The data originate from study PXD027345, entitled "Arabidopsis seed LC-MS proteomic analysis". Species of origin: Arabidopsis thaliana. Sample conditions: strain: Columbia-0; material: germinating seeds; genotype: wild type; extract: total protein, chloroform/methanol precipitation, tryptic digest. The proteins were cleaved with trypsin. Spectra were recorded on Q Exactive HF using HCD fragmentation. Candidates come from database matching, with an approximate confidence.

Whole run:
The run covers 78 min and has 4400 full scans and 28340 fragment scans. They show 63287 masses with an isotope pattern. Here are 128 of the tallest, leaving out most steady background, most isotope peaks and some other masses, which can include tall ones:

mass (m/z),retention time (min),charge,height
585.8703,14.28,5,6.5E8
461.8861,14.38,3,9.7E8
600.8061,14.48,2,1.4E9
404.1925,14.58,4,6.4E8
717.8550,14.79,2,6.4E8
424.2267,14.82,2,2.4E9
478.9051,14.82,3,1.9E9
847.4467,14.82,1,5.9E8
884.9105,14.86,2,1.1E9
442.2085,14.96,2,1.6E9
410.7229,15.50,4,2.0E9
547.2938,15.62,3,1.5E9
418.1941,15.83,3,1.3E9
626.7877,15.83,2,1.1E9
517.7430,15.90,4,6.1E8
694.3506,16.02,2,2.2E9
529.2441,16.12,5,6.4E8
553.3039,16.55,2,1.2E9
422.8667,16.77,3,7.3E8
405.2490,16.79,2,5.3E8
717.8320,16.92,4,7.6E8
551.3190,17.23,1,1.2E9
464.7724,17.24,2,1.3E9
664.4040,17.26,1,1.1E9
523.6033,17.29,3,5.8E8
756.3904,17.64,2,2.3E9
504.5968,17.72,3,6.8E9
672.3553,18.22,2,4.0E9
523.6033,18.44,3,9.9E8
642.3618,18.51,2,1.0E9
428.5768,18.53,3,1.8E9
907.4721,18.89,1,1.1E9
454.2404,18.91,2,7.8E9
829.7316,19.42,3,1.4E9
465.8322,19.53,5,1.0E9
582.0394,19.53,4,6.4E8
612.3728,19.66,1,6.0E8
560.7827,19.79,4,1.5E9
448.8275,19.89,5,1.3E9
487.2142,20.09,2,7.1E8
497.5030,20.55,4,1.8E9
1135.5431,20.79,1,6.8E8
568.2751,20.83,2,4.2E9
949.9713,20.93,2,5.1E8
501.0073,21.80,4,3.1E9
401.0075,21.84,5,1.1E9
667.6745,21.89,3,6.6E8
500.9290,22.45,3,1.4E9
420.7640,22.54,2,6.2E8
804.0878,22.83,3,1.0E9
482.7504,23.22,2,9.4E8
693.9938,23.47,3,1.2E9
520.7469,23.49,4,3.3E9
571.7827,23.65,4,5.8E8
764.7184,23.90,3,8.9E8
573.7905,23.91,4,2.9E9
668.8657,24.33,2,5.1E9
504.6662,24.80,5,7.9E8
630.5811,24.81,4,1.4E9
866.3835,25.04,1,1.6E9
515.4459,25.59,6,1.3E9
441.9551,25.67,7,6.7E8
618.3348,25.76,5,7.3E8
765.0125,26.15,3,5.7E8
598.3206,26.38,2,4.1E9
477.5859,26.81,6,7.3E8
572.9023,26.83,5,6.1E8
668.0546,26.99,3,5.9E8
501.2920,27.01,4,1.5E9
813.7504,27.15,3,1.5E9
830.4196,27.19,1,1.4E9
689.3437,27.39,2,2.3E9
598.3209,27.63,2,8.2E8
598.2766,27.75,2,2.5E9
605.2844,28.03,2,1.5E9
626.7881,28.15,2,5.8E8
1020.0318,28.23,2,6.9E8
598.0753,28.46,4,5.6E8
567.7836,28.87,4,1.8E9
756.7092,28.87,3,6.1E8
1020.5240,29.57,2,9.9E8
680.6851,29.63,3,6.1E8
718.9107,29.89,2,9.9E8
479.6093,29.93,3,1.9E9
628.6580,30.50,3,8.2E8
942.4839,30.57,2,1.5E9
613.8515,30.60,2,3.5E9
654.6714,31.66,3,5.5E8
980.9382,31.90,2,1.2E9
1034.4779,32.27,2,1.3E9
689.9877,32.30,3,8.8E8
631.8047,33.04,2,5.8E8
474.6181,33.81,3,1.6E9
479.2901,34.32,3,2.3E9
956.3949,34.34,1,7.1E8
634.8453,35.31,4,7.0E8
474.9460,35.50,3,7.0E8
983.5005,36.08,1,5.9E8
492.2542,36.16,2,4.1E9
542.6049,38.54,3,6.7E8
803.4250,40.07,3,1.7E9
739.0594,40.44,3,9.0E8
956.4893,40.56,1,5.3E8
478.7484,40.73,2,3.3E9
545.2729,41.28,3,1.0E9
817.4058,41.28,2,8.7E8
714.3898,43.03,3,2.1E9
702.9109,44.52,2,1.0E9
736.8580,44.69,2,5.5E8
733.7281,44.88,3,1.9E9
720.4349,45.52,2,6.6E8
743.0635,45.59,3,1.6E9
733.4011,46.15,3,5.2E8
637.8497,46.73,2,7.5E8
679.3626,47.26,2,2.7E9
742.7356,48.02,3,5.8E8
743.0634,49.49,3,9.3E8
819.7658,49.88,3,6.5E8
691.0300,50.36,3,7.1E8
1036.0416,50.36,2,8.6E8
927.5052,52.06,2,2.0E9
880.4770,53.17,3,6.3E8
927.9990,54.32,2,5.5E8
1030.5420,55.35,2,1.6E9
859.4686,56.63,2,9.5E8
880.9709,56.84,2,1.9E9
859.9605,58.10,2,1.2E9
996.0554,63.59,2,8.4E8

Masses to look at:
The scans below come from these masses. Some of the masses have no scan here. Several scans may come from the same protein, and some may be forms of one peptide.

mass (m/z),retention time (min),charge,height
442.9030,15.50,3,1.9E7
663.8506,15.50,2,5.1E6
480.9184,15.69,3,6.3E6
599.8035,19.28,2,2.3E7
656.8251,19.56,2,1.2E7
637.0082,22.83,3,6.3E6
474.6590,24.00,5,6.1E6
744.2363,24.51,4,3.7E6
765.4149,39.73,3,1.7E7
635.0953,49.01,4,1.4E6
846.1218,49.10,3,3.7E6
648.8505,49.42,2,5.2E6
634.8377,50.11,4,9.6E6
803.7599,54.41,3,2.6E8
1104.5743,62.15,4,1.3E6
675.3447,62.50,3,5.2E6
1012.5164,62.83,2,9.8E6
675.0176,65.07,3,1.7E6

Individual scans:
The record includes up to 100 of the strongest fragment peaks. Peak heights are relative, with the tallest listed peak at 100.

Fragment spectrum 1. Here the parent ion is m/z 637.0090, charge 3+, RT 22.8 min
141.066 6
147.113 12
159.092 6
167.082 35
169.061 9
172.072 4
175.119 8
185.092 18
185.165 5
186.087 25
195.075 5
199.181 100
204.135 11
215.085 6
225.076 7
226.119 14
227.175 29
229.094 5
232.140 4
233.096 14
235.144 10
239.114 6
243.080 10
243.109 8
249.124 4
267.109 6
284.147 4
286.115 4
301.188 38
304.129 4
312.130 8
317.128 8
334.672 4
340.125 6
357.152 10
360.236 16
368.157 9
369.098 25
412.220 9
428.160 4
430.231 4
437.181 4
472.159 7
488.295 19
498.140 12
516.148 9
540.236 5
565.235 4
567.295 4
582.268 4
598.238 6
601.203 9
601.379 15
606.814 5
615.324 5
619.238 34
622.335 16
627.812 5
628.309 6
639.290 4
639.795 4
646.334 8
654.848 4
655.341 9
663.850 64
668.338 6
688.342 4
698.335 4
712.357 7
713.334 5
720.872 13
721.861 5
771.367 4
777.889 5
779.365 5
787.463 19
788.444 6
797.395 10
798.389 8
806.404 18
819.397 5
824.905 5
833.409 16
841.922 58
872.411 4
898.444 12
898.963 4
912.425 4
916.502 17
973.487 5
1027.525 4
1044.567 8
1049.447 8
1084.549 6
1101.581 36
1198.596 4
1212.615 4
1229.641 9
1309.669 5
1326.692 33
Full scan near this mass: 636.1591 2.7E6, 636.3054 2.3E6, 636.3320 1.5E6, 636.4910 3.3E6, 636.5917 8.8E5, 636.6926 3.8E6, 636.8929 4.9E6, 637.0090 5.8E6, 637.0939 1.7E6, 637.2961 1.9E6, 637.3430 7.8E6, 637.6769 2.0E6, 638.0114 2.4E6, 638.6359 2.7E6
Annotation:
* 147.113 = y1+
* 159.092 = Imm-W
* 172.072 = GN internal
* 186.087 = QG internal
* 199.181 = a2+
* 226.119 = PQ internal
* 227.175 = b2+
* 229.094 = NN internal
* 243.109 = AGN internal
* 286.115 = GNN internal
* 357.152 = AGNN internal
* 360.236 = y3+
* 488.295 = y4+
* 601.379 = y5+
* 606.814 = y10-NH3++
* 615.324 = y10++
* 654.848 = y11-H2O++
* 655.341 = y11-NH3++
* 663.850 = y11++
* 712.357 = y12-NH3++
* 720.872 = y12++
* 777.889 = y13++
* 787.463 = y6+
* 797.395 = y14-H2O++
* 806.404 = y14++
* 833.409 = y15-NH3++
* 841.922 = y15++
* 916.502 = y7+
* 1027.525 = y8-NH3+
* 1044.567 = y8+
* 1084.549 = y9-NH3+
* 1101.581 = y9+
* 1212.615 = y10-NH3+
* 1229.641 = y10+
* 1309.669 = y11-NH3+
* 1326.692 = y11+
Candidate sequences:
  LIAGNNPQGQEWLQGRK	secure
Source protein: 12S seed storage protein CRB (CRB, P15456)

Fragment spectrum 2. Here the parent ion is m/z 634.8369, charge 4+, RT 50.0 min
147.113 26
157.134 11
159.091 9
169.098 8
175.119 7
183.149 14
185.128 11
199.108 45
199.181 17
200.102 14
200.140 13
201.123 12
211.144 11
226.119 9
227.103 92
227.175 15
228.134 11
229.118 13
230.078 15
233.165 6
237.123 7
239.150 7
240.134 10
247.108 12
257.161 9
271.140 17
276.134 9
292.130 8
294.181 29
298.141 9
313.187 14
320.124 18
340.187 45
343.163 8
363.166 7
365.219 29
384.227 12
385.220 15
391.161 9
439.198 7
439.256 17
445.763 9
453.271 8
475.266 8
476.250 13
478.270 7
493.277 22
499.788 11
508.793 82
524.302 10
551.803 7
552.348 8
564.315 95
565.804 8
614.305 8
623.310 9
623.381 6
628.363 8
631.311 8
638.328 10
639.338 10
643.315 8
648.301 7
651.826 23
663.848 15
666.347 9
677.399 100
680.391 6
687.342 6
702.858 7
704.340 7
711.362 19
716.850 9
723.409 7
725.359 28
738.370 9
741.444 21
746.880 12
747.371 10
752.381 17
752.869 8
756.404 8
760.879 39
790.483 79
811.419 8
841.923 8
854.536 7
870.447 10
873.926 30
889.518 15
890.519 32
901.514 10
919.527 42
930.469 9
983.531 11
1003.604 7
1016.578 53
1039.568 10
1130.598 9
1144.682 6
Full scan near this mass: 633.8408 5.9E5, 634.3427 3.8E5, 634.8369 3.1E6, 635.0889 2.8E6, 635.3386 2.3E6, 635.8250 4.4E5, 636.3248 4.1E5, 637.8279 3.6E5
Annotation:
* 147.113 = y1+
* 157.134 = LA-CO internal
* 169.098 = AP internal
* 185.128 = LA internal
* 199.108 = PE-CO internal
* 199.181 = IL-CO internal
* 200.102 = AQ internal
* 200.140 = NI-CO internal
* 227.103 = PE internal
* 227.175 = IL internal
* 228.134 = NI internal
* 230.078 = N[Deamidated]N internal
* 239.150 = b2-H2O+
* 240.134 = b2-NH3+
* 257.161 = b2+
* 271.140 = AQA internal
* 276.134 = GFA internal
* 294.181 = y2+
* 298.141 = APE internal
* 313.187 = LAQ internal
* 320.124 = FN[Deamidated]G internal
* 340.187 = PEI internal
* 343.163 = N[Deamidated]NI internal
* 365.219 = y3+
* 384.227 = LAQA internal
* 385.220 = b3+
* 391.161 = N[Deamidated]GFA internal
* 453.271 = PEIL internal
* 475.266 = y4-H2O+
* 476.250 = y4-NH3+
* 493.277 = y4+
* 499.788 = y9-H2O++
* 508.793 = y9++
* 564.315 = y5+
* 565.804 = b9++
* 614.305 = b10-H2O++
* 623.310 = b10++
* 643.315 = b11-NH3++
* 651.826 = b11++
* 677.399 = y6+
* 716.850 = b12-NH3++
* 725.359 = b12++
* 756.404 = b6+
* 760.879 = b13++
* 790.483 = y7+
* 870.447 = b7+
* 873.926 = b15++
* 901.514 = y8-H2O+
* 919.527 = y8+
* 930.469 = b16++
* 983.531 = b8+
* 1016.578 = y9+
* 1130.598 = b9+
Candidate sequences:
  KQQKQN[Deamidated]NIFN[Deamidated]GFAPEILAQAFK	favoured
  KQQKQNN[Deamidated]IFN[Deamidated]GFAPEILAQAFK	outside chance
  KQQKQ[Deamidated]NNIFN[Deamidated]GFAPEILAQAFK	outside chance
Source protein: 12S seed storage protein CRB (CRB, P15456)

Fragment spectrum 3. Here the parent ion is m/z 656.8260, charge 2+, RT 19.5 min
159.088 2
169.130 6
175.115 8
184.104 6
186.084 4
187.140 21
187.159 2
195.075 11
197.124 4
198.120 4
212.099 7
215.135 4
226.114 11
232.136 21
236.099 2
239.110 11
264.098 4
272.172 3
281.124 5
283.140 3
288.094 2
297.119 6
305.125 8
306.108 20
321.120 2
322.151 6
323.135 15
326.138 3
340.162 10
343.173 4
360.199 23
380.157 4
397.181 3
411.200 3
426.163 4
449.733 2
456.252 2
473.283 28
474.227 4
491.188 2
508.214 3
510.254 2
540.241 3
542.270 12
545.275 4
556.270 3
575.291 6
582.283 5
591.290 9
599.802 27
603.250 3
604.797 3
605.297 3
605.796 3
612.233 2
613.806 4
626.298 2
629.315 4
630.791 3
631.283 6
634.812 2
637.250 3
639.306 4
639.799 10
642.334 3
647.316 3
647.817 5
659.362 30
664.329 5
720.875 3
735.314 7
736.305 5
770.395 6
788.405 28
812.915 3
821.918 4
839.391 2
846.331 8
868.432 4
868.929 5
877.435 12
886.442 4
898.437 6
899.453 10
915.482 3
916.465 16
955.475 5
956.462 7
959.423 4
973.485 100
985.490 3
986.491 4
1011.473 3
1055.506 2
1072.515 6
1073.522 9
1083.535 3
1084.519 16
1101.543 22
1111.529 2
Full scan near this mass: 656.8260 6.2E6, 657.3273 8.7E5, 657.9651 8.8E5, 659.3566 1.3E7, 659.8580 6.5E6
Annotation:
* 195.075 = b2-NH3+
* 283.140 = PQG internal
* 322.151 = b3-H2O+
* 323.135 = b3-NH3+
* 340.162 = b3+
* 343.173 = y3-NH3+
* 360.199 = y3+
* 380.157 = b4-NH3+
* 397.181 = b4+
* 411.200 = PQGQ internal
* 449.733 = y7-H2O++
* 456.252 = y4-NH3+
* 473.283 = y4+
* 508.214 = b5-NH3+
* 540.241 = PQGQE internal
* 542.270 = y9-H2O++
* 591.290 = y10-NH3++
* 599.802 = y10++
* 642.334 = y5-NH3+
* 647.817 = parent-H2O++
* 659.362 = y5+
* 770.395 = y6-H2O+
* 788.405 = y6+
* 916.465 = y7+
* 955.475 = y8-H2O+
* 956.462 = y8-NH3+
* 973.485 = y8+
* 1083.535 = y9-H2O+
* 1084.519 = y9-NH3+
* 1101.543 = y9+
Candidate sequences:
  NPQGQEWLQGR	secure
Source protein: 12S seed storage protein CRB (CRB, P15456)

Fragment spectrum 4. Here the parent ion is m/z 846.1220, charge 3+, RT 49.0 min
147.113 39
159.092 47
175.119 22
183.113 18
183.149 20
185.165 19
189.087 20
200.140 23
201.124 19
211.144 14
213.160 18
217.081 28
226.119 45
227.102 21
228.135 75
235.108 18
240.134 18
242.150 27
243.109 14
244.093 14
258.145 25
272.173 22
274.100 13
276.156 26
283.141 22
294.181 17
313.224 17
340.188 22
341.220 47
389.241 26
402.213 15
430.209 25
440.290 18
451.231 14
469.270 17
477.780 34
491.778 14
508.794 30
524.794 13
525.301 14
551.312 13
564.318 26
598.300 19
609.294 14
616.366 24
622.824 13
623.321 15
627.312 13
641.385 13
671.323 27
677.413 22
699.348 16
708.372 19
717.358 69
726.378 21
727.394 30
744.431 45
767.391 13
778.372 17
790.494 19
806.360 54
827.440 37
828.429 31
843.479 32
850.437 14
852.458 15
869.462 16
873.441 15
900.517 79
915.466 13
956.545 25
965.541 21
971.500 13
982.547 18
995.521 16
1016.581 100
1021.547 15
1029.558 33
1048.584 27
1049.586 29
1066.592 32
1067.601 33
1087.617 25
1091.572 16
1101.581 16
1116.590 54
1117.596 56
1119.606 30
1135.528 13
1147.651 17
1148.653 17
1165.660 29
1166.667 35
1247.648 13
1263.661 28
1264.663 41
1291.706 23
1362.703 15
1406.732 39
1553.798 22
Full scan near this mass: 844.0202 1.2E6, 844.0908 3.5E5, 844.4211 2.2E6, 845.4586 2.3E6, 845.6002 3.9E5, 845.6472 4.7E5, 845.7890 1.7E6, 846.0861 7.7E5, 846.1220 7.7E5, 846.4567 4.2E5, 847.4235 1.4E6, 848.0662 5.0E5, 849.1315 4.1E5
Annotation:
* 147.113 = y1+
* 183.113 = y3++
* 240.134 = b2-NH3+
* 294.181 = y2+
* 491.778 = b8++
* 508.794 = y9++
* 564.318 = y5+
* 622.824 = b10++
* 623.321 = b10++ iso1
* 790.494 = y7+
* 869.462 = b7+
* 873.441 = b15++
* 982.547 = b8+
* 1016.581 = y9+
* 1087.617 = y10+
* 1291.706 = y12+
* 1406.732 = y13+
* 1553.798 = y14+
Candidate sequences:
  KQQKQNNIFN[Deamidated]GFAPEILAQAFK via the M+1 peak	probable
Source protein: 12S seed storage protein CRB (CRB, P15456)

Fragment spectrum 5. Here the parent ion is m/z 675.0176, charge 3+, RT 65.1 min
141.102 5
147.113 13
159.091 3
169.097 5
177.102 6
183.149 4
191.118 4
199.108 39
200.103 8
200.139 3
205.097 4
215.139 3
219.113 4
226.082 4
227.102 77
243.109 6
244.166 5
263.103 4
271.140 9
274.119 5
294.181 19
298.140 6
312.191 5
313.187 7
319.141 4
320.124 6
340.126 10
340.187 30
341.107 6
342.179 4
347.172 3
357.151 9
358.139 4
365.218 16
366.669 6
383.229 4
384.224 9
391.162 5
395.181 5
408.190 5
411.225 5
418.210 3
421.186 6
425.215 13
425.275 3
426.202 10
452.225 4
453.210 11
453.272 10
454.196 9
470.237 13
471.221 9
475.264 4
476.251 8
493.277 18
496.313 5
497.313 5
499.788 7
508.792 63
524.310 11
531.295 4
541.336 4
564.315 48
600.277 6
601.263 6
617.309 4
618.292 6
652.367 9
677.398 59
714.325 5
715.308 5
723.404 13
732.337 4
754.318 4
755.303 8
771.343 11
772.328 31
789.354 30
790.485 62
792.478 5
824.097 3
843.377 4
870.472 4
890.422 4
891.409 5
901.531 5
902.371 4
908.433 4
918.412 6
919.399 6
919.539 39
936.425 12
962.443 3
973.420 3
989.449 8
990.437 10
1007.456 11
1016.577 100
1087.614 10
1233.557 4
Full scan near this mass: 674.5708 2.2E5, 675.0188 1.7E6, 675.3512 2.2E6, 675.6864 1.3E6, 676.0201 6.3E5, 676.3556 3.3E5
Annotation:
* 141.102 = AP-CO internal
* 147.113 = y1+
* 169.097 = AP internal
* 177.102 = GF-CO internal
* 191.118 = FA-CO internal
* 199.108 = PE-CO internal
* 200.103 = AQ internal
* 205.097 = GF internal
* 219.113 = FA internal
* 226.082 = b2-NH3+
* 227.102 = PE internal
* 243.109 = b2+
* 271.140 = AQA internal
* 294.181 = y2+
* 298.140 = APE internal
* 313.187 = LAQ internal
* 319.141 = FNG internal
* 340.126 = b3-H2O+
* 340.187 = PEI internal
* 341.107 = b3-NH3+
* 347.172 = QAF internal
* 358.139 = b3+
* 365.218 = y3+
* 384.224 = LAQA internal
* 411.225 = APEI internal
* 418.210 = AQAF internal
* 453.210 = b4-H2O+
* 453.272 = PEIL internal
* 454.196 = b4-NH3+
* 471.221 = b4+
* 475.264 = y4-H2O+
* 476.251 = y4-NH3+
* 493.277 = y4+
* 499.788 = y9-H2O++
* 508.792 = y9++
* 524.310 = PEILA internal
* 564.315 = y5+
* 600.277 = b5-H2O+
* 601.263 = b5-NH3+
* 618.292 = b5+
* 652.367 = PEILAQ internal
* 677.398 = y6+
* 714.325 = b6-H2O+
* 715.308 = b6-NH3+
* 732.337 = b6+
* 771.343 = b7-H2O+
* 772.328 = b7-NH3+
* 789.354 = b7+
* 790.485 = y7+
* 908.433 = a8+
* 918.412 = b8-H2O+
* 919.399 = b8-NH3+
* 936.425 = b8+
* 989.449 = b9-H2O+
* 990.437 = b9-NH3+
* 1007.456 = b9+
* 1016.577 = y9+
* 1087.614 = y10+
* 1233.557 = b11+
Candidate sequences:
  QNN[Deamidated]IFNGFAPEILAQAFK	favoured
  QNNIFN[Deamidated]GFAPEILAQAFK	outside chance
  QN[Deamidated]NIFNGFAPEILAQAFK	outside chance
Source protein: 12S seed storage protein CRB (CRB, P15456)

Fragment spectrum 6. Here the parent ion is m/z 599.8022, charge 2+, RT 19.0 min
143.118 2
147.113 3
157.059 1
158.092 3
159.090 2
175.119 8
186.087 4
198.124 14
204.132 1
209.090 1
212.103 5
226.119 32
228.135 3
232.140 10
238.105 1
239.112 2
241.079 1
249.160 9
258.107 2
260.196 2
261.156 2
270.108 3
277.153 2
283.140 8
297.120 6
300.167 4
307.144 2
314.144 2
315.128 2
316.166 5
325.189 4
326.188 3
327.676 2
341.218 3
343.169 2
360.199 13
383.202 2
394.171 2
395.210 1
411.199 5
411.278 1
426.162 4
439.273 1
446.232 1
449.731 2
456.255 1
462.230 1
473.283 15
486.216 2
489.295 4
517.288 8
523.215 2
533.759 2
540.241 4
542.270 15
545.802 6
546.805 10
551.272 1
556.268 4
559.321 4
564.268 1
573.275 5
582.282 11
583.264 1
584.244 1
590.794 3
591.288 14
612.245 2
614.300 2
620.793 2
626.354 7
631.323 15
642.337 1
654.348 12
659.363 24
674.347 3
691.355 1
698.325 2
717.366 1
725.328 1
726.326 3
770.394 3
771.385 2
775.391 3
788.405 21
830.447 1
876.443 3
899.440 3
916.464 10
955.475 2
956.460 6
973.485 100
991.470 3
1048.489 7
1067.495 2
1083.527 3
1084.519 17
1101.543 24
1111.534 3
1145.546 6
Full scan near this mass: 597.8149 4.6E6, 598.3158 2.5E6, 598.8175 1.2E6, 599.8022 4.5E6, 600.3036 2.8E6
Against scan 3, the neutral mass is about 114.05 Da lighter. Recurring here: that scan's y3+, y4+, y5+, y6+, y7+, y8+ and y9+. Moved by the same mass: scan 3's b3+ to 226.119 (b2+ here), b4+ to 283.140 (b3+ here).
Annotation:
* 158.092 = y1-NH3+
* 159.090 = Imm-W
* 175.119 = y1+
* 186.087 = QG internal
* 198.124 = a2+
* 209.090 = b2-NH3+
* 226.119 = b2+
* 232.140 = y2+
* 258.107 = QE internal
* 283.140 = b3+
* 297.120 = GQE-H2O internal
* 314.144 = QGQ internal
* 315.128 = GQE internal
* 343.169 = y3-NH3+
* 360.199 = y3+
* 383.202 = a4+
* 394.171 = b4-NH3+
* 411.199 = b4+
* 449.731 = y7-H2O++
* 456.255 = y4-NH3+
* 473.283 = y4+
* 523.215 = b5-NH3+
* 540.241 = b5+
* 542.270 = y9-H2O++
* 551.272 = y9++
* 590.794 = parent-H2O++
* 591.288 = parent-NH3++
* 642.337 = y5-NH3+
* 659.363 = y5+
* 698.325 = a6+
* 726.326 = b6+
* 770.394 = y6-H2O+
* 771.385 = y6-NH3+
* 788.405 = y6+
* 899.440 = y7-NH3+
* 916.464 = y7+
* 955.475 = y8-H2O+
* 956.460 = y8-NH3+
* 973.485 = y8+
* 1083.527 = y9-H2O+
* 1084.519 = y9-NH3+
* 1101.543 = y9+
Candidate sequences:
  PQGQEWLQGR	secure
Source protein: 12S seed storage protein CRB (CRB, P15456)

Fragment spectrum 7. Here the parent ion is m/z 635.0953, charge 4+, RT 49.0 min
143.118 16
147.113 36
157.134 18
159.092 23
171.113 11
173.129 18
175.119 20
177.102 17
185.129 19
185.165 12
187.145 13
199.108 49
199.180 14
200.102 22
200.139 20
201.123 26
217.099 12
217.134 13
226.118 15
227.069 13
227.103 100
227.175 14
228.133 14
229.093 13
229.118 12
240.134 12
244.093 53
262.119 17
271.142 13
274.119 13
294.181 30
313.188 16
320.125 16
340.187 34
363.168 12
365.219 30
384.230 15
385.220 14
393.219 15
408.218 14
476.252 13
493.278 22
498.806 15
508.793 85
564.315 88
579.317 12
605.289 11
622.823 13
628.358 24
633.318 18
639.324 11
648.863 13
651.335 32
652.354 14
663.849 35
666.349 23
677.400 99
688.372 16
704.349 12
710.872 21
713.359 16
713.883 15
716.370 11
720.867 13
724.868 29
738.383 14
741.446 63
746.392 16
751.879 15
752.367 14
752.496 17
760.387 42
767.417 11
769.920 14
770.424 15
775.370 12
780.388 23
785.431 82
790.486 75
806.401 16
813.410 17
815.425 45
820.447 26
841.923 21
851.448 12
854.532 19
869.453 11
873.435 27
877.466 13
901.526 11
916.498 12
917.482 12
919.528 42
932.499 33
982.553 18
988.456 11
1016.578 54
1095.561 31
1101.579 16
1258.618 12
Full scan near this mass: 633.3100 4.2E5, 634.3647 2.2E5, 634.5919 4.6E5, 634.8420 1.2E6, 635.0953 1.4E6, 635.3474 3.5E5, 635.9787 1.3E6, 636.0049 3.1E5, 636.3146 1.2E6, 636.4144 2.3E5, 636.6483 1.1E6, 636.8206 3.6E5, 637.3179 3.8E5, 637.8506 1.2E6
Annotation:
* 147.113 = y1+
* 240.134 = b2-NH3+
* 271.142 = AQA internal
* 294.181 = y2+
* 313.188 = LAQ internal
* 320.125 = FN[Deamidated]G internal
* 340.187 = PEI internal
* 365.219 = y3+
* 385.220 = b3+
* 476.252 = y4-NH3+
* 493.278 = y4+
* 508.793 = y9++
* 564.315 = y5+
* 622.823 = b10++
* 651.335 = b11++
* 677.400 = y6+
* 724.868 = b12++
* 738.383 = b6-NH3+
* 751.879 = b13-NH3++
* 760.387 = b13++
* 790.486 = y7+
* 851.448 = b7-H2O+
* 869.453 = b7+
* 873.435 = b15++
* 919.528 = y8+
* 982.553 = b8+
* 1016.578 = y9+
Candidate sequences:
  KQQKQNNIFN[Deamidated]GFAPEILAQAFK via the M+2 peak	probable
Source protein: 12S seed storage protein CRB (CRB, P15456)

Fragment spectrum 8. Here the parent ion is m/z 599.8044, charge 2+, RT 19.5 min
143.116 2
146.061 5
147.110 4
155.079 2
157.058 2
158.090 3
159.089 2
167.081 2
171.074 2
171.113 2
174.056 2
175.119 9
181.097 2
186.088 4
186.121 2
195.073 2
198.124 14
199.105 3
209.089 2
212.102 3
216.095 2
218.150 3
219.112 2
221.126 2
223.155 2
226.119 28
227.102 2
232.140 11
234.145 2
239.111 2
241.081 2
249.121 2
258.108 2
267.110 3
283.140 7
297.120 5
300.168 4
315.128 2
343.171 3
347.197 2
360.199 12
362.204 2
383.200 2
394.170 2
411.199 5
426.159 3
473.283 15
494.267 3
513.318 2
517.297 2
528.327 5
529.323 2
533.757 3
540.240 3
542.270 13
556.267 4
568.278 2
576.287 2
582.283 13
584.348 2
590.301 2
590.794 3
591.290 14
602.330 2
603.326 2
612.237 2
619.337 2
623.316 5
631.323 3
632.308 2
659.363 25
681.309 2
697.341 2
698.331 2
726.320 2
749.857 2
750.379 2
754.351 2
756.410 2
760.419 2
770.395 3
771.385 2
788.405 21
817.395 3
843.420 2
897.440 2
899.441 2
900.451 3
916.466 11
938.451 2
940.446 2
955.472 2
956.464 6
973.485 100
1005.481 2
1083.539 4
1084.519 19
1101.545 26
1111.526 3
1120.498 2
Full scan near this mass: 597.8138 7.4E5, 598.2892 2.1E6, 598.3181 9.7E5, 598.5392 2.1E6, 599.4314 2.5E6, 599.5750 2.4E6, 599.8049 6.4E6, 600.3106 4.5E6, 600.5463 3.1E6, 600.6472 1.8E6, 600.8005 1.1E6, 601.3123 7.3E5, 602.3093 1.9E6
Same precursor as scan 6. The peaks in common include that scan's y2+, y3+, y4+, y5+, y6+, y7+, y8+ and y9+.
Annotation:
* 158.090 = y1-NH3+
* 159.089 = Imm-W
* 175.119 = y1+
* 186.088 = QG internal
* 198.124 = a2+
* 209.089 = b2-NH3+
* 226.119 = b2+
* 232.140 = y2+
* 258.108 = QE internal
* 283.140 = b3+
* 297.120 = GQE-H2O internal
* 300.168 = WL internal
* 315.128 = GQE internal
* 343.171 = y3-NH3+
* 360.199 = y3+
* 394.170 = b4-NH3+
* 411.199 = b4+
* 473.283 = y4+
* 540.240 = b5+
* 542.270 = y9-H2O++
* 590.794 = parent-H2O++
* 591.290 = parent-NH3++
* 659.363 = y5+
* 698.331 = a6+
* 726.320 = b6+
* 770.395 = y6-H2O+
* 771.385 = y6-NH3+
* 788.405 = y6+
* 899.441 = y7-NH3+
* 900.451 = y7-NH3+ iso1
* 916.466 = y7+
* 955.472 = y8-H2O+
* 956.464 = y8-NH3+
* 973.485 = y8+
* 1083.539 = y9-H2O+
* 1084.519 = y9-NH3+
* 1101.545 = y9+
Candidate sequences:
  PQGQEWLQGR	secure
Source protein: 12S seed storage protein CRB (CRB, P15456)

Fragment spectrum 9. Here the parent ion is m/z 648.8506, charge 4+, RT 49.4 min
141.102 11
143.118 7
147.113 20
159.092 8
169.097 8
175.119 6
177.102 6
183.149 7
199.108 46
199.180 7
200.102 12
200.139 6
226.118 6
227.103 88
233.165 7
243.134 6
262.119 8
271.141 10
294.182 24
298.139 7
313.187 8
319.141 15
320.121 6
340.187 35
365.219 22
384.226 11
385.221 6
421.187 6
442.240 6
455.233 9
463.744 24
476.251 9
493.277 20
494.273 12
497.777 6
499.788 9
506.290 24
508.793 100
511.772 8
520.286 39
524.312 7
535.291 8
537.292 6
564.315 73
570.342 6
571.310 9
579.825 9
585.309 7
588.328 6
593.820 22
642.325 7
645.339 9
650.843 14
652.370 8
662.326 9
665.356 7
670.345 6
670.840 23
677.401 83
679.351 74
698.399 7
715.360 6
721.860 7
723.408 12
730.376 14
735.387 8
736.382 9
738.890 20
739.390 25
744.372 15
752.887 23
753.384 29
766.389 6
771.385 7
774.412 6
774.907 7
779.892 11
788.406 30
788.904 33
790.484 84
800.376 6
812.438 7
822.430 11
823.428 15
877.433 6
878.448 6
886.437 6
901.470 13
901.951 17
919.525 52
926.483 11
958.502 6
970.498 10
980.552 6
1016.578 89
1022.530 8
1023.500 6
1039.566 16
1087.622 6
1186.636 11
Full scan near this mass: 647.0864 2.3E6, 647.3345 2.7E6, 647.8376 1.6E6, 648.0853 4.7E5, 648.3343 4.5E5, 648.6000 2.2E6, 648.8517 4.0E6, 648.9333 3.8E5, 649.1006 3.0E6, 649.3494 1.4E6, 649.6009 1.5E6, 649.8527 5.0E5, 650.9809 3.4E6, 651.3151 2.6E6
Annotation:
* 141.102 = AP-CO internal
* 147.113 = y1+
* 169.097 = AP internal
* 199.108 = PE-CO internal
* 200.102 = AQ internal
* 227.103 = PE internal
* 243.134 = EI internal
* 262.119 = FN internal
* 271.141 = AQA internal
* 294.182 = y2+
* 298.139 = b2-NH3+
* 313.187 = LAQ internal
* 319.141 = FNG internal
* 340.187 = PEI internal
* 365.219 = y3+
* 384.226 = LAQA internal
* 385.221 = QQK internal
* 455.233 = b7-H2O++
* 476.251 = y4-NH3+
* 493.277 = y4+
* 499.788 = y9-H2O++
* 508.793 = y9++
* 511.772 = b8-H2O++
* 524.312 = PEILA internal
* 564.315 = y5+
* 585.309 = b9-H2O++
* 642.325 = b10-H2O++
* 652.370 = PEILAQ internal
* 670.840 = b11-H2O++
* 677.401 = y6+
* 744.372 = b12-H2O++
* 753.384 = b12++
* 779.892 = b13-H2O++
* 788.904 = b13++
* 790.484 = y7+
* 901.951 = b15++
* 919.525 = y8+
* 1016.578 = y9+
* 1022.530 = b8-H2O+
* 1087.622 = y10+
Candidate sequences:
  K[Carboxymethyl]QQKQNNIFNGFAPEILAQAFK	outside chance
  KQQK[Carboxymethyl]QNNIFNGFAPEILAQAFK	outside chance
Source protein: 12S seed storage protein CRB (CRB, P15456), if the peptide is right

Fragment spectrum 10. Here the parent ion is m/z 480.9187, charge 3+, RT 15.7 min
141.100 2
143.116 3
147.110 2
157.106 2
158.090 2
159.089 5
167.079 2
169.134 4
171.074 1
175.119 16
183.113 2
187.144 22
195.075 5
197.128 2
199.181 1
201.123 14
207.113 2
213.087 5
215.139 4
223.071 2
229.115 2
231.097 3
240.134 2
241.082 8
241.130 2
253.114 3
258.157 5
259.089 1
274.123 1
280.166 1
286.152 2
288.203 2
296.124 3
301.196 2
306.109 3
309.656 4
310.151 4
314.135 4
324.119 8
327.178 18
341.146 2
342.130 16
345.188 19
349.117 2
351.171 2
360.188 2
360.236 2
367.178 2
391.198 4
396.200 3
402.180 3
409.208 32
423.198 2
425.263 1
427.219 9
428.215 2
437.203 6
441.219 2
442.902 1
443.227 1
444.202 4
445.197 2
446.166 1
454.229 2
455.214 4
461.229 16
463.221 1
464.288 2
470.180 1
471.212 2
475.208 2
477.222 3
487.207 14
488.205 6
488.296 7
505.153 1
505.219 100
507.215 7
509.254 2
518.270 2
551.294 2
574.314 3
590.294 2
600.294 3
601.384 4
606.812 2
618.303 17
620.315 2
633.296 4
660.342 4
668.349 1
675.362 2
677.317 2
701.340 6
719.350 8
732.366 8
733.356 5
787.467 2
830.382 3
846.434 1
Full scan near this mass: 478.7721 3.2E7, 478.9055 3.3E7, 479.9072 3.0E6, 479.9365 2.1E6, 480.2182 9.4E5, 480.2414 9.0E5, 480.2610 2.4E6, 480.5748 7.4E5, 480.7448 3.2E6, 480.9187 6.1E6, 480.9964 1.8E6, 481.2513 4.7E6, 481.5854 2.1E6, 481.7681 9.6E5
Against scan 3, this peptide measures about 128.10 Da heavier. Moved by the same mass: that scan's y3+ to 488.296 (y4+ here), y4+ to 601.384 (y5+ here), y5+ to 787.467 (y6+ here).
Annotation:
* 147.110 = y1+
* 159.089 = Imm-W
* 195.075 = b2-NH3+
* 301.196 = y5++
* 360.236 = y3+
* 442.902 = y11+++
* 488.296 = y4+
* 551.294 = y9++
* 601.384 = y5+
* 606.812 = y10-NH3++
* 787.467 = y6+
Candidate sequences:
  NPQGQEWLQGRK	uncertain
Source protein: 12S seed storage protein CRB (CRB, P15456), if the peptide is right

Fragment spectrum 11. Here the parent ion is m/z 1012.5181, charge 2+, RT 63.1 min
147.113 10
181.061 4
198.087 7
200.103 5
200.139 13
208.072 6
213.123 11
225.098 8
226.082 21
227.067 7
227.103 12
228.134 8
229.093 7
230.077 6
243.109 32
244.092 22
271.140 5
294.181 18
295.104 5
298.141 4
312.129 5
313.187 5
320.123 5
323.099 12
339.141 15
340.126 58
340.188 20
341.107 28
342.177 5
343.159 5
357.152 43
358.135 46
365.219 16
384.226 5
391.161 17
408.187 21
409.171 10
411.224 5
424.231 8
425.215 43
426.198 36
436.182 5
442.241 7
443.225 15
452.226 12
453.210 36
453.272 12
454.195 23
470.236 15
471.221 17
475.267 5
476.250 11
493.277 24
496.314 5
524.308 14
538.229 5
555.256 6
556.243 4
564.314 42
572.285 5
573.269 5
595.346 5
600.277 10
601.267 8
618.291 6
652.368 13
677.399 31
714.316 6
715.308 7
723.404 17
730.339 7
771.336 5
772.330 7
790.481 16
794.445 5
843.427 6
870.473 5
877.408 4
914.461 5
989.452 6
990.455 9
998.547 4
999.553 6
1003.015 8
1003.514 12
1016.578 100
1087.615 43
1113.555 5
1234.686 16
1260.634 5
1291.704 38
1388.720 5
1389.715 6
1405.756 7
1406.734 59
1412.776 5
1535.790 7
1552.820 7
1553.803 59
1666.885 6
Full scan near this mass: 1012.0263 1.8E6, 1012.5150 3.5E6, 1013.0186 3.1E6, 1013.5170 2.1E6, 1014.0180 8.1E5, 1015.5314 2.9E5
Annotation:
* 147.113 = y1+
* 200.103 = AQ internal
* 200.139 = NI-CO internal
* 225.098 = b2-H2O+
* 226.082 = b2-NH3+
* 227.103 = PE internal
* 228.134 = NI internal
* 229.093 = NN internal
* 243.109 = b2+
* 271.140 = AQA internal
* 294.181 = y2+
* 298.141 = APE internal
* 313.187 = LAQ internal
* 320.123 = FN[Deamidated]G internal
* 339.141 = b3-H2O+
* 340.126 = b3-NH3+
* 340.188 = PEI internal
* 342.177 = NNI internal
* 357.152 = b3+
* 365.219 = y3+
* 384.226 = LAQA internal
* 391.161 = N[Deamidated]GFA internal
* 411.224 = APEI internal
* 442.241 = a4+
* 452.226 = b4-H2O+
* 453.210 = b4-NH3+
* 453.272 = PEIL internal
* 470.236 = b4+
* 475.267 = y4-H2O+
* 476.250 = y4-NH3+
* 493.277 = y4+
* 524.308 = PEILA internal
* 564.314 = y5+
* 600.277 = b5-NH3+
* 652.368 = PEILAQ internal
* 677.399 = y6+
* 714.316 = b6-H2O+
* 715.308 = b6-NH3+
* 771.336 = b7-H2O+
* 772.330 = b7-NH3+
* 790.481 = y7+
* 989.452 = b9-H2O+
* 990.455 = b9-H2O+ iso1
* 999.553 = y9-NH3+
* 1003.015 = parent-H2O++
* 1003.514 = parent-NH3++
* 1016.578 = y9+
* 1087.615 = y10+
* 1234.686 = y11+
* 1291.704 = y12+
* 1388.720 = y13-H2O+
* 1389.715 = y13-NH3+
* 1406.734 = y13+
* 1535.790 = y14-H2O+
* 1553.803 = y14+
* 1666.885 = y15+
Candidate sequences:
  QNNIFN[Deamidated]GFAPEILAQAFK via the M+1 peak	probable
Source protein: 12S seed storage protein CRB (CRB, P15456)

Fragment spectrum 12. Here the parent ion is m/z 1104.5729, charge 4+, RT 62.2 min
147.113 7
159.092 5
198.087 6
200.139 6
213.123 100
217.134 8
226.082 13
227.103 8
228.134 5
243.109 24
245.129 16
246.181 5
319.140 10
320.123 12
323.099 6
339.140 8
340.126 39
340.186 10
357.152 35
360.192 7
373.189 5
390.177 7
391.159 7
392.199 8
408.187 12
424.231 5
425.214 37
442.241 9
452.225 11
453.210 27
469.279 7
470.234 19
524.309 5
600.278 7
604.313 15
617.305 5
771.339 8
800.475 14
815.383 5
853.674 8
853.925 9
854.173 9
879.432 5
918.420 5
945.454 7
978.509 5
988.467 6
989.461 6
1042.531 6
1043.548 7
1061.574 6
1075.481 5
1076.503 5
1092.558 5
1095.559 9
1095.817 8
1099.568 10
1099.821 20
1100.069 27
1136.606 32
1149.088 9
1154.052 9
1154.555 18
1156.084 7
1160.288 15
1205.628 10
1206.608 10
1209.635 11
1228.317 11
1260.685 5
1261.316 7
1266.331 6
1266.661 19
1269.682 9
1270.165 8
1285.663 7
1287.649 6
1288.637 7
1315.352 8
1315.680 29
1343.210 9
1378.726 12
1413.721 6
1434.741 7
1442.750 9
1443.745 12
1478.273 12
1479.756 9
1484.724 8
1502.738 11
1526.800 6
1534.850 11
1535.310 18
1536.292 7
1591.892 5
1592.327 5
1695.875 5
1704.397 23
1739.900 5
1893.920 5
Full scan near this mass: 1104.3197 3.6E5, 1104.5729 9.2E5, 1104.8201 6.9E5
Annotation:
* 147.113 = y1+
* 200.139 = NI-CO internal
* 226.082 = b2-NH3+
* 227.103 = PE internal
* 228.134 = NI internal
* 243.109 = b2+
* 246.181 = y2+
* 319.140 = FNG internal
* 339.140 = b3-H2O+
* 340.126 = b3-NH3+
* 340.186 = PEI internal
* 357.152 = b3+
* 373.189 = GFAP internal
* 390.177 = NGFA internal
* 442.241 = a4+
* 452.225 = b4-H2O+
* 453.210 = b4-NH3+
* 470.234 = b4+
* 524.309 = PEILA internal
* 600.278 = b5-NH3+
* 617.305 = b5+
* 771.339 = b7-NH3+
* 800.475 = y7+
* 918.420 = b8-NH3+
* 988.467 = b9-H2O+
* 989.461 = b9-H2O+ iso1
* 1042.531 = y18++
* 1043.548 = y37++++
* 1099.568 = parent-H2O++++
* 1099.821 = parent-NH3++++
* 1100.069 = parent-NH3++++ iso1
* 1136.606 = y30+++
* 1149.088 = y20++
* 1160.288 = y31+++
* 1205.628 = y21++
* 1228.317 = y33+++
* 1266.331 = y34+++
* 1266.661 = y34+++ iso1
* 1269.682 = y22++
* 1285.663 = y11+
* 1315.352 = y35+++
* 1315.680 = y35+++ iso1
* 1343.210 = y23++
* 1378.726 = y24++
* 1413.721 = y12+
* 1442.750 = y25++
* 1478.273 = y26++
* 1526.800 = y13+
* 1704.397 = y30++
Candidate sequences:
  QNNIFNGFAPEILAQAFKINVETAQQLQNQQDNRGNIVK via the M+2 peak	favoured
  QNNIFN[Deamidated]GFAPEILAQAFKINVETAQQLQNQQDNRGNIVK via the M+1 peak	outside chance
Source protein: 12S seed storage protein CRB (CRB, P15456)

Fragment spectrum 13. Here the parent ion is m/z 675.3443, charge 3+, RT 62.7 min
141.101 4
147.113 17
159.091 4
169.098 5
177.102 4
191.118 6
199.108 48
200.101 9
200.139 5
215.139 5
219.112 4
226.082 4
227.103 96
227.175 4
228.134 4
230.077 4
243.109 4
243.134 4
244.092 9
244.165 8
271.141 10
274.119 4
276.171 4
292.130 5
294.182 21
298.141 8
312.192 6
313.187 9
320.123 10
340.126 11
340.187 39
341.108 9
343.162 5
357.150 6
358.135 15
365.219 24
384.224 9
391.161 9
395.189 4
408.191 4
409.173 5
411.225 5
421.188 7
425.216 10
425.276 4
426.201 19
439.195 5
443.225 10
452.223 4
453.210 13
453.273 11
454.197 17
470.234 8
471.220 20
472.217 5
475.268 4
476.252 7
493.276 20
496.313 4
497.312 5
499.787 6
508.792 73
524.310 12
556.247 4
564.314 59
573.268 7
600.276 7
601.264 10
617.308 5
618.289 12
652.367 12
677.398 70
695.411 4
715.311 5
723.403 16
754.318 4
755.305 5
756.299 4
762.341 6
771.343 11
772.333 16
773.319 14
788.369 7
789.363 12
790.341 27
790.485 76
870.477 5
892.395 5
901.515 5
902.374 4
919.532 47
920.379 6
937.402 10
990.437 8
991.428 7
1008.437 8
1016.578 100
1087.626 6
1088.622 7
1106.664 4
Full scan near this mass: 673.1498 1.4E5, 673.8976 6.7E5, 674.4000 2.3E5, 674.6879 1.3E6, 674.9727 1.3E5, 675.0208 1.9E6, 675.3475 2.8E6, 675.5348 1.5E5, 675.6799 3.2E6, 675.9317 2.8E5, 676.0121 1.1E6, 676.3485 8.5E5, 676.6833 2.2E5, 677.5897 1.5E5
Annotation:
* 141.101 = AP-CO internal
* 147.113 = y1+
* 169.098 = AP internal
* 191.118 = FA-CO internal
* 199.108 = PE-CO internal
* 200.101 = AQ internal
* 215.139 = EI-CO internal
* 219.112 = FA internal
* 226.082 = b2-NH3+
* 227.103 = PE internal
* 227.175 = IL internal
* 230.077 = NN[Deamidated] internal
* 243.109 = b2+
* 243.134 = EI internal
* 271.141 = AQA internal
* 276.171 = y2-H2O+
* 294.182 = y2+
* 298.141 = APE internal
* 313.187 = LAQ internal
* 320.123 = FN[Deamidated]G internal
* 340.126 = b3-H2O+
* 340.187 = PEI internal
* 341.108 = b3-NH3+
* 343.162 = NN[Deamidated]I internal
* 358.135 = b3+
* 365.219 = y3+
* 384.224 = LAQA internal
* 391.161 = N[Deamidated]GFA internal
* 411.225 = APEI internal
* 443.225 = a4+
* 453.210 = b4-H2O+
* 453.273 = PEIL internal
* 454.197 = b4-NH3+
* 471.220 = b4+
* 475.268 = y4-H2O+
* 476.252 = y4-NH3+
* 493.276 = y4+
* 499.787 = y9-H2O++
* 508.792 = y9++
* 524.310 = PEILA internal
* 564.314 = y5+
* 600.276 = b5-H2O+
* 601.264 = b5-NH3+
* 618.289 = b5+
* 652.367 = PEILAQ internal
* 677.398 = y6+
* 715.311 = b6-H2O+
* 762.341 = a7+
* 772.333 = b7-H2O+
* 790.341 = b7+
* 790.485 = y7+
* 901.515 = y8-H2O+
* 919.532 = y8+
* 920.379 = b8-NH3+
* 937.402 = b8+
* 990.437 = b9-H2O+
* 1008.437 = b9+
* 1016.578 = y9+
Candidate sequences:
  QNN[Deamidated]IFN[Deamidated]GFAPEILAQAFK	uncertain
  QN[Deamidated]NIFN[Deamidated]GFAPEILAQAFK	uncertain
Source protein: 12S seed storage protein CRB (CRB, P15456)

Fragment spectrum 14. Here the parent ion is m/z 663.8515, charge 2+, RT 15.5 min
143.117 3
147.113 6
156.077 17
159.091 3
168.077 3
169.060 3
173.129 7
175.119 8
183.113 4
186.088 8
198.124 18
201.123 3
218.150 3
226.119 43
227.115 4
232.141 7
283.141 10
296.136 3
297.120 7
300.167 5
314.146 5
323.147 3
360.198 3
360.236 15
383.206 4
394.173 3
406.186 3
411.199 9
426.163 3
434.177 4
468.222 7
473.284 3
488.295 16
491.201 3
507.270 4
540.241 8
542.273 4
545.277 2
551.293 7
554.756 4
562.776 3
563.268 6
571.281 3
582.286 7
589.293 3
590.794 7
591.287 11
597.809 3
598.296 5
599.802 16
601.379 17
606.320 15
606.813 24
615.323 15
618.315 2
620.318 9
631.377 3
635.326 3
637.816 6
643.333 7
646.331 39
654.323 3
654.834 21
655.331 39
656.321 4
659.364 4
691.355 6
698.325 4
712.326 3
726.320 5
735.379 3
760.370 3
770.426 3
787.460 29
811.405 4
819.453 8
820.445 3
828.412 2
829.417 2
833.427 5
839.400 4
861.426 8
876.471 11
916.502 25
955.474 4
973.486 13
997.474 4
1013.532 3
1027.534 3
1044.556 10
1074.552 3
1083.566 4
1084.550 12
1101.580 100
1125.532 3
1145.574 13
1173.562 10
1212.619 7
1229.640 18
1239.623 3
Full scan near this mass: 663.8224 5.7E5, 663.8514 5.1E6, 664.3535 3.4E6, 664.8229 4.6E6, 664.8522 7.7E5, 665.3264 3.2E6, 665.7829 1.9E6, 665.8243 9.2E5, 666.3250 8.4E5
Compared with scan 8, this peptide measures about 128.09 Da heavier. Shared peaks include that scan's b2+, b3+, b4+, b5+ and b6+. Shifted by that mass: that scan's y2+ to 360.236 (y3+ here), y3+ to 488.295 (y4+ here), y4+ to 601.379 (y5+ here), y5+ to 787.460 (y6+ here), y6+ to 916.502 (y7+ here).
Annotation:
* 147.113 = y1+
* 159.091 = Imm-W
* 186.088 = QG internal
* 198.124 = a2+
* 226.119 = b2+
* 283.141 = b3+
* 314.146 = QGQ internal
* 360.236 = y3+
* 383.206 = a4+
* 394.173 = b4-NH3+
* 411.199 = b4+
* 488.295 = y4+
* 540.241 = b5+
* 551.293 = y9++
* 582.286 = b10-NH3++
* 590.794 = b10++
* 601.379 = y5+
* 606.320 = y10-H2O++
* 606.813 = y10-NH3++
* 615.323 = y10++
* 655.331 = parent-NH3++
* 698.325 = a6+
* 726.320 = b6+
* 770.426 = y6-NH3+
* 787.460 = y6+
* 811.405 = a7+
* 839.400 = b7+
* 916.502 = y7+
* 1027.534 = y8-NH3+
* 1044.556 = y8+
* 1083.566 = y9-H2O+
* 1084.550 = y9-NH3+
* 1101.580 = y9+
* 1212.619 = y10-NH3+
* 1229.640 = y10+
Candidate sequences:
  PQGQEWLQGRK	secure
Source protein: 12S seed storage protein CRB (CRB, P15456)

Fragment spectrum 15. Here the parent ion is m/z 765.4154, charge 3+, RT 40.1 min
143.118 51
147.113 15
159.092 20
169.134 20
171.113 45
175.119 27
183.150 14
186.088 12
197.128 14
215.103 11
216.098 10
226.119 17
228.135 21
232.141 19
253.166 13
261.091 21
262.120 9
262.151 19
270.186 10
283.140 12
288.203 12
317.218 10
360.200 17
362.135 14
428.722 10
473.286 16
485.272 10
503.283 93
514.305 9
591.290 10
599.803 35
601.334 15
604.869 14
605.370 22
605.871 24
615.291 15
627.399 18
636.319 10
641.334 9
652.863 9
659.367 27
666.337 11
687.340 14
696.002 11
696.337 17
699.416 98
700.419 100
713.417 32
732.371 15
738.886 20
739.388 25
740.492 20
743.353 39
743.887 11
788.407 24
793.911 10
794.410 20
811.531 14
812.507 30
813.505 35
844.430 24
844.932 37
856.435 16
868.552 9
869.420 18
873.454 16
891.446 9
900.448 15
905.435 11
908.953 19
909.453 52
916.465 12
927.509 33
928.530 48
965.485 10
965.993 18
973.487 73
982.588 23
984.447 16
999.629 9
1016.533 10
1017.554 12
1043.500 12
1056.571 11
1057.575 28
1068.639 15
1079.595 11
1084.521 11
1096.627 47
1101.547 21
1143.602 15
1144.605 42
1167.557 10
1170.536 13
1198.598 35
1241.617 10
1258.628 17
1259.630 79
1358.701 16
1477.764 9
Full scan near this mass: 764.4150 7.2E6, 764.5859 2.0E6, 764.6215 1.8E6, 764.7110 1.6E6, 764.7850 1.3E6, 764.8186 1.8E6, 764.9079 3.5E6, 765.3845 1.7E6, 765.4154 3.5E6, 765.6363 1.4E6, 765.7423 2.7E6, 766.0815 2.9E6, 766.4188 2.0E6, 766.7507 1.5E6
Relative to scan 3, the neutral mass is about 981.59 Da heavier. Shared peaks include scan 3's y3+, y4+, y5+, y6+, y7+, y8+, y9+ and y10++.
Annotation:
* 159.092 = Imm-W
* 175.119 = y1+
* 232.141 = y2+
* 253.166 = b2-NH3+
* 283.140 = PQG internal
* 360.200 = y3+
* 473.286 = y4+
* 591.290 = y10-NH3++
* 599.803 = y10++
* 627.399 = b5+
* 652.863 = b12-NH3++
* 659.367 = y5+
* 788.407 = y6+
* 916.465 = y7+
* 973.487 = y8+
* 982.588 = b9+
* 1068.639 = a10+
* 1079.595 = b10-NH3+
* 1084.521 = y9-NH3+
* 1096.627 = b10+
* 1101.547 = y9+
* 1198.598 = y10+
Candidate sequences:
  LRPFLIAGNNPQGQEWLQGR	secure
Source protein: 12S seed storage protein CRB (CRB, P15456)

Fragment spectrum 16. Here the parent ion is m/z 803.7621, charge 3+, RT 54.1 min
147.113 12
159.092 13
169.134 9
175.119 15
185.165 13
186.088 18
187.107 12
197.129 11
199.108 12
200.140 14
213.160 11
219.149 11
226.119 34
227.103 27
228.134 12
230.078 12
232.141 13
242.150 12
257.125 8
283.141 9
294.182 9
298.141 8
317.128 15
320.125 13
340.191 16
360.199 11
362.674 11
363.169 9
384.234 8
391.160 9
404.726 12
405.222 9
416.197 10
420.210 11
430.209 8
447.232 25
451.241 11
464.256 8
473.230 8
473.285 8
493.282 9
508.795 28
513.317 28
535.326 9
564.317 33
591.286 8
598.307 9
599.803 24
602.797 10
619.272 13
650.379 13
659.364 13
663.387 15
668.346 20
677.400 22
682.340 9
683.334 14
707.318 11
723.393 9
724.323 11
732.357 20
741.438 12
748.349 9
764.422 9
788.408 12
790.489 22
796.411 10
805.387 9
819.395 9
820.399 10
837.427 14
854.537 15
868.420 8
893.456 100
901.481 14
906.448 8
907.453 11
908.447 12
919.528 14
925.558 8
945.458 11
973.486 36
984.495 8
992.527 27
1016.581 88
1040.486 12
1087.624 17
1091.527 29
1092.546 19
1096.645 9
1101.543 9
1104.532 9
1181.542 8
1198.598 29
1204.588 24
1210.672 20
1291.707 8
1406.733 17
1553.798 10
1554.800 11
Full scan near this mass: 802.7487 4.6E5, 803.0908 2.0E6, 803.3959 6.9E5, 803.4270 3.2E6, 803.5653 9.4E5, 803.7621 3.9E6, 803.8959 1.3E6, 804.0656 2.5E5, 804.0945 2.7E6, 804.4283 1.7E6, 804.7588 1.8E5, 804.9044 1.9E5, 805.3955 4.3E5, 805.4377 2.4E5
Annotation:
* 147.113 = y1+
* 257.125 = b2+
* 294.182 = y2+
* 298.141 = APE internal
* 320.125 = FN[Deamidated]G internal
* 340.191 = PEI internal
* 362.674 = b6-NH3++
* 391.160 = N[Deamidated]GFA internal
* 493.282 = y4+
* 508.795 = y9++
* 564.317 = y5+
* 677.400 = y6+
* 790.489 = y7+
* 837.427 = b7-NH3+
* 919.528 = y8+
* 984.495 = b8-NH3+
* 1016.581 = y9+
* 1087.624 = y10+
* 1291.707 = y12+
* 1406.733 = y13+
* 1553.798 = y14+
* 1554.800 = y14+ iso1
Candidate sequences:
  QQKQNNIFN[Deamidated]GFAPEILAQAFK via the M+2 peak	favoured
  QQKQNNIFNGFAPEILAQAFK via the M+3 peak	outside chance
Source protein: 12S seed storage protein CRB (CRB, P15456)
Likely co-fragmented peptide: NLRPFLIAGNNPQGQEWLQGR (3+, m/z 803.42): y1+ 175.119, b2+ 228.134, y2+ 232.141, y3+ 360.199, b3+ 384.234, y4+ 473.285, y5+ 659.364, b6+ 741.438, y6+ 788.408, y8+ 973.486, y9+ 1101.543, y10+ 1198.598, b11+ 1210.672

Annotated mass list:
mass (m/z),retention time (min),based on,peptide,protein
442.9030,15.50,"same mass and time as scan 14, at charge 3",PQGQEWLQGRK,CRB
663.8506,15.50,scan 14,PQGQEWLQGRK,CRB
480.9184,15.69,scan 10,NPQGQEWLQGRK (uncertain),"CRB, if the peptide is right"
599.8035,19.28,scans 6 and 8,PQGQEWLQGR,CRB
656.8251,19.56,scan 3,NPQGQEWLQGR,CRB
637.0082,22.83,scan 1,LIAGNNPQGQEWLQGRK,CRB
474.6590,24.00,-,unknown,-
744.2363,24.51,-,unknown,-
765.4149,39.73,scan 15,LRPFLIAGNNPQGQEWLQGR,CRB
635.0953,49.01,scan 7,KQQKQNNIFN[Deamidated]GFAPEILAQAFK via the M+2 peak,CRB
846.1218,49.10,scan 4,KQQKQNNIFN[Deamidated]GFAPEILAQAFK via the M+1 peak,CRB
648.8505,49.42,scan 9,K[Carboxymethyl]QQKQNNIFNGFAPEILAQAFK (only a guess),"CRB, if the peptide is right"
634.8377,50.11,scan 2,KQQKQN[Deamidated]NIFN[Deamidated]GFAPEILAQAFK (site uncertain),CRB
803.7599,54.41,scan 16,QQKQNNIFN[Deamidated]GFAPEILAQAFK via the M+2 peak (uncertain),CRB
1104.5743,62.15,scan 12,QNNIFNGFAPEILAQAFKINVETAQQLQNQQDNRGNIVK via the M+2 peak (uncertain),CRB
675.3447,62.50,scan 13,QNN[Deamidated]IFN[Deamidated]GFAPEILAQAFK (site uncertain),CRB
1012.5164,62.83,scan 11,QNNIFN[Deamidated]GFAPEILAQAFK via the M+1 peak,CRB
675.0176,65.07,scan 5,QNN[Deamidated]IFNGFAPEILAQAFK (site uncertain),CRB

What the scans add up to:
- Scans 1, 2, 3, 4, 5, 6, 7, 8, 11, 12, 13, 14, 15 and 16: 9 peptides of 12S seed storage protein CRB (CRB, P15456). These scans cover residues 181-243 of its 455 residues. Scans 9 and 10 may belong here too.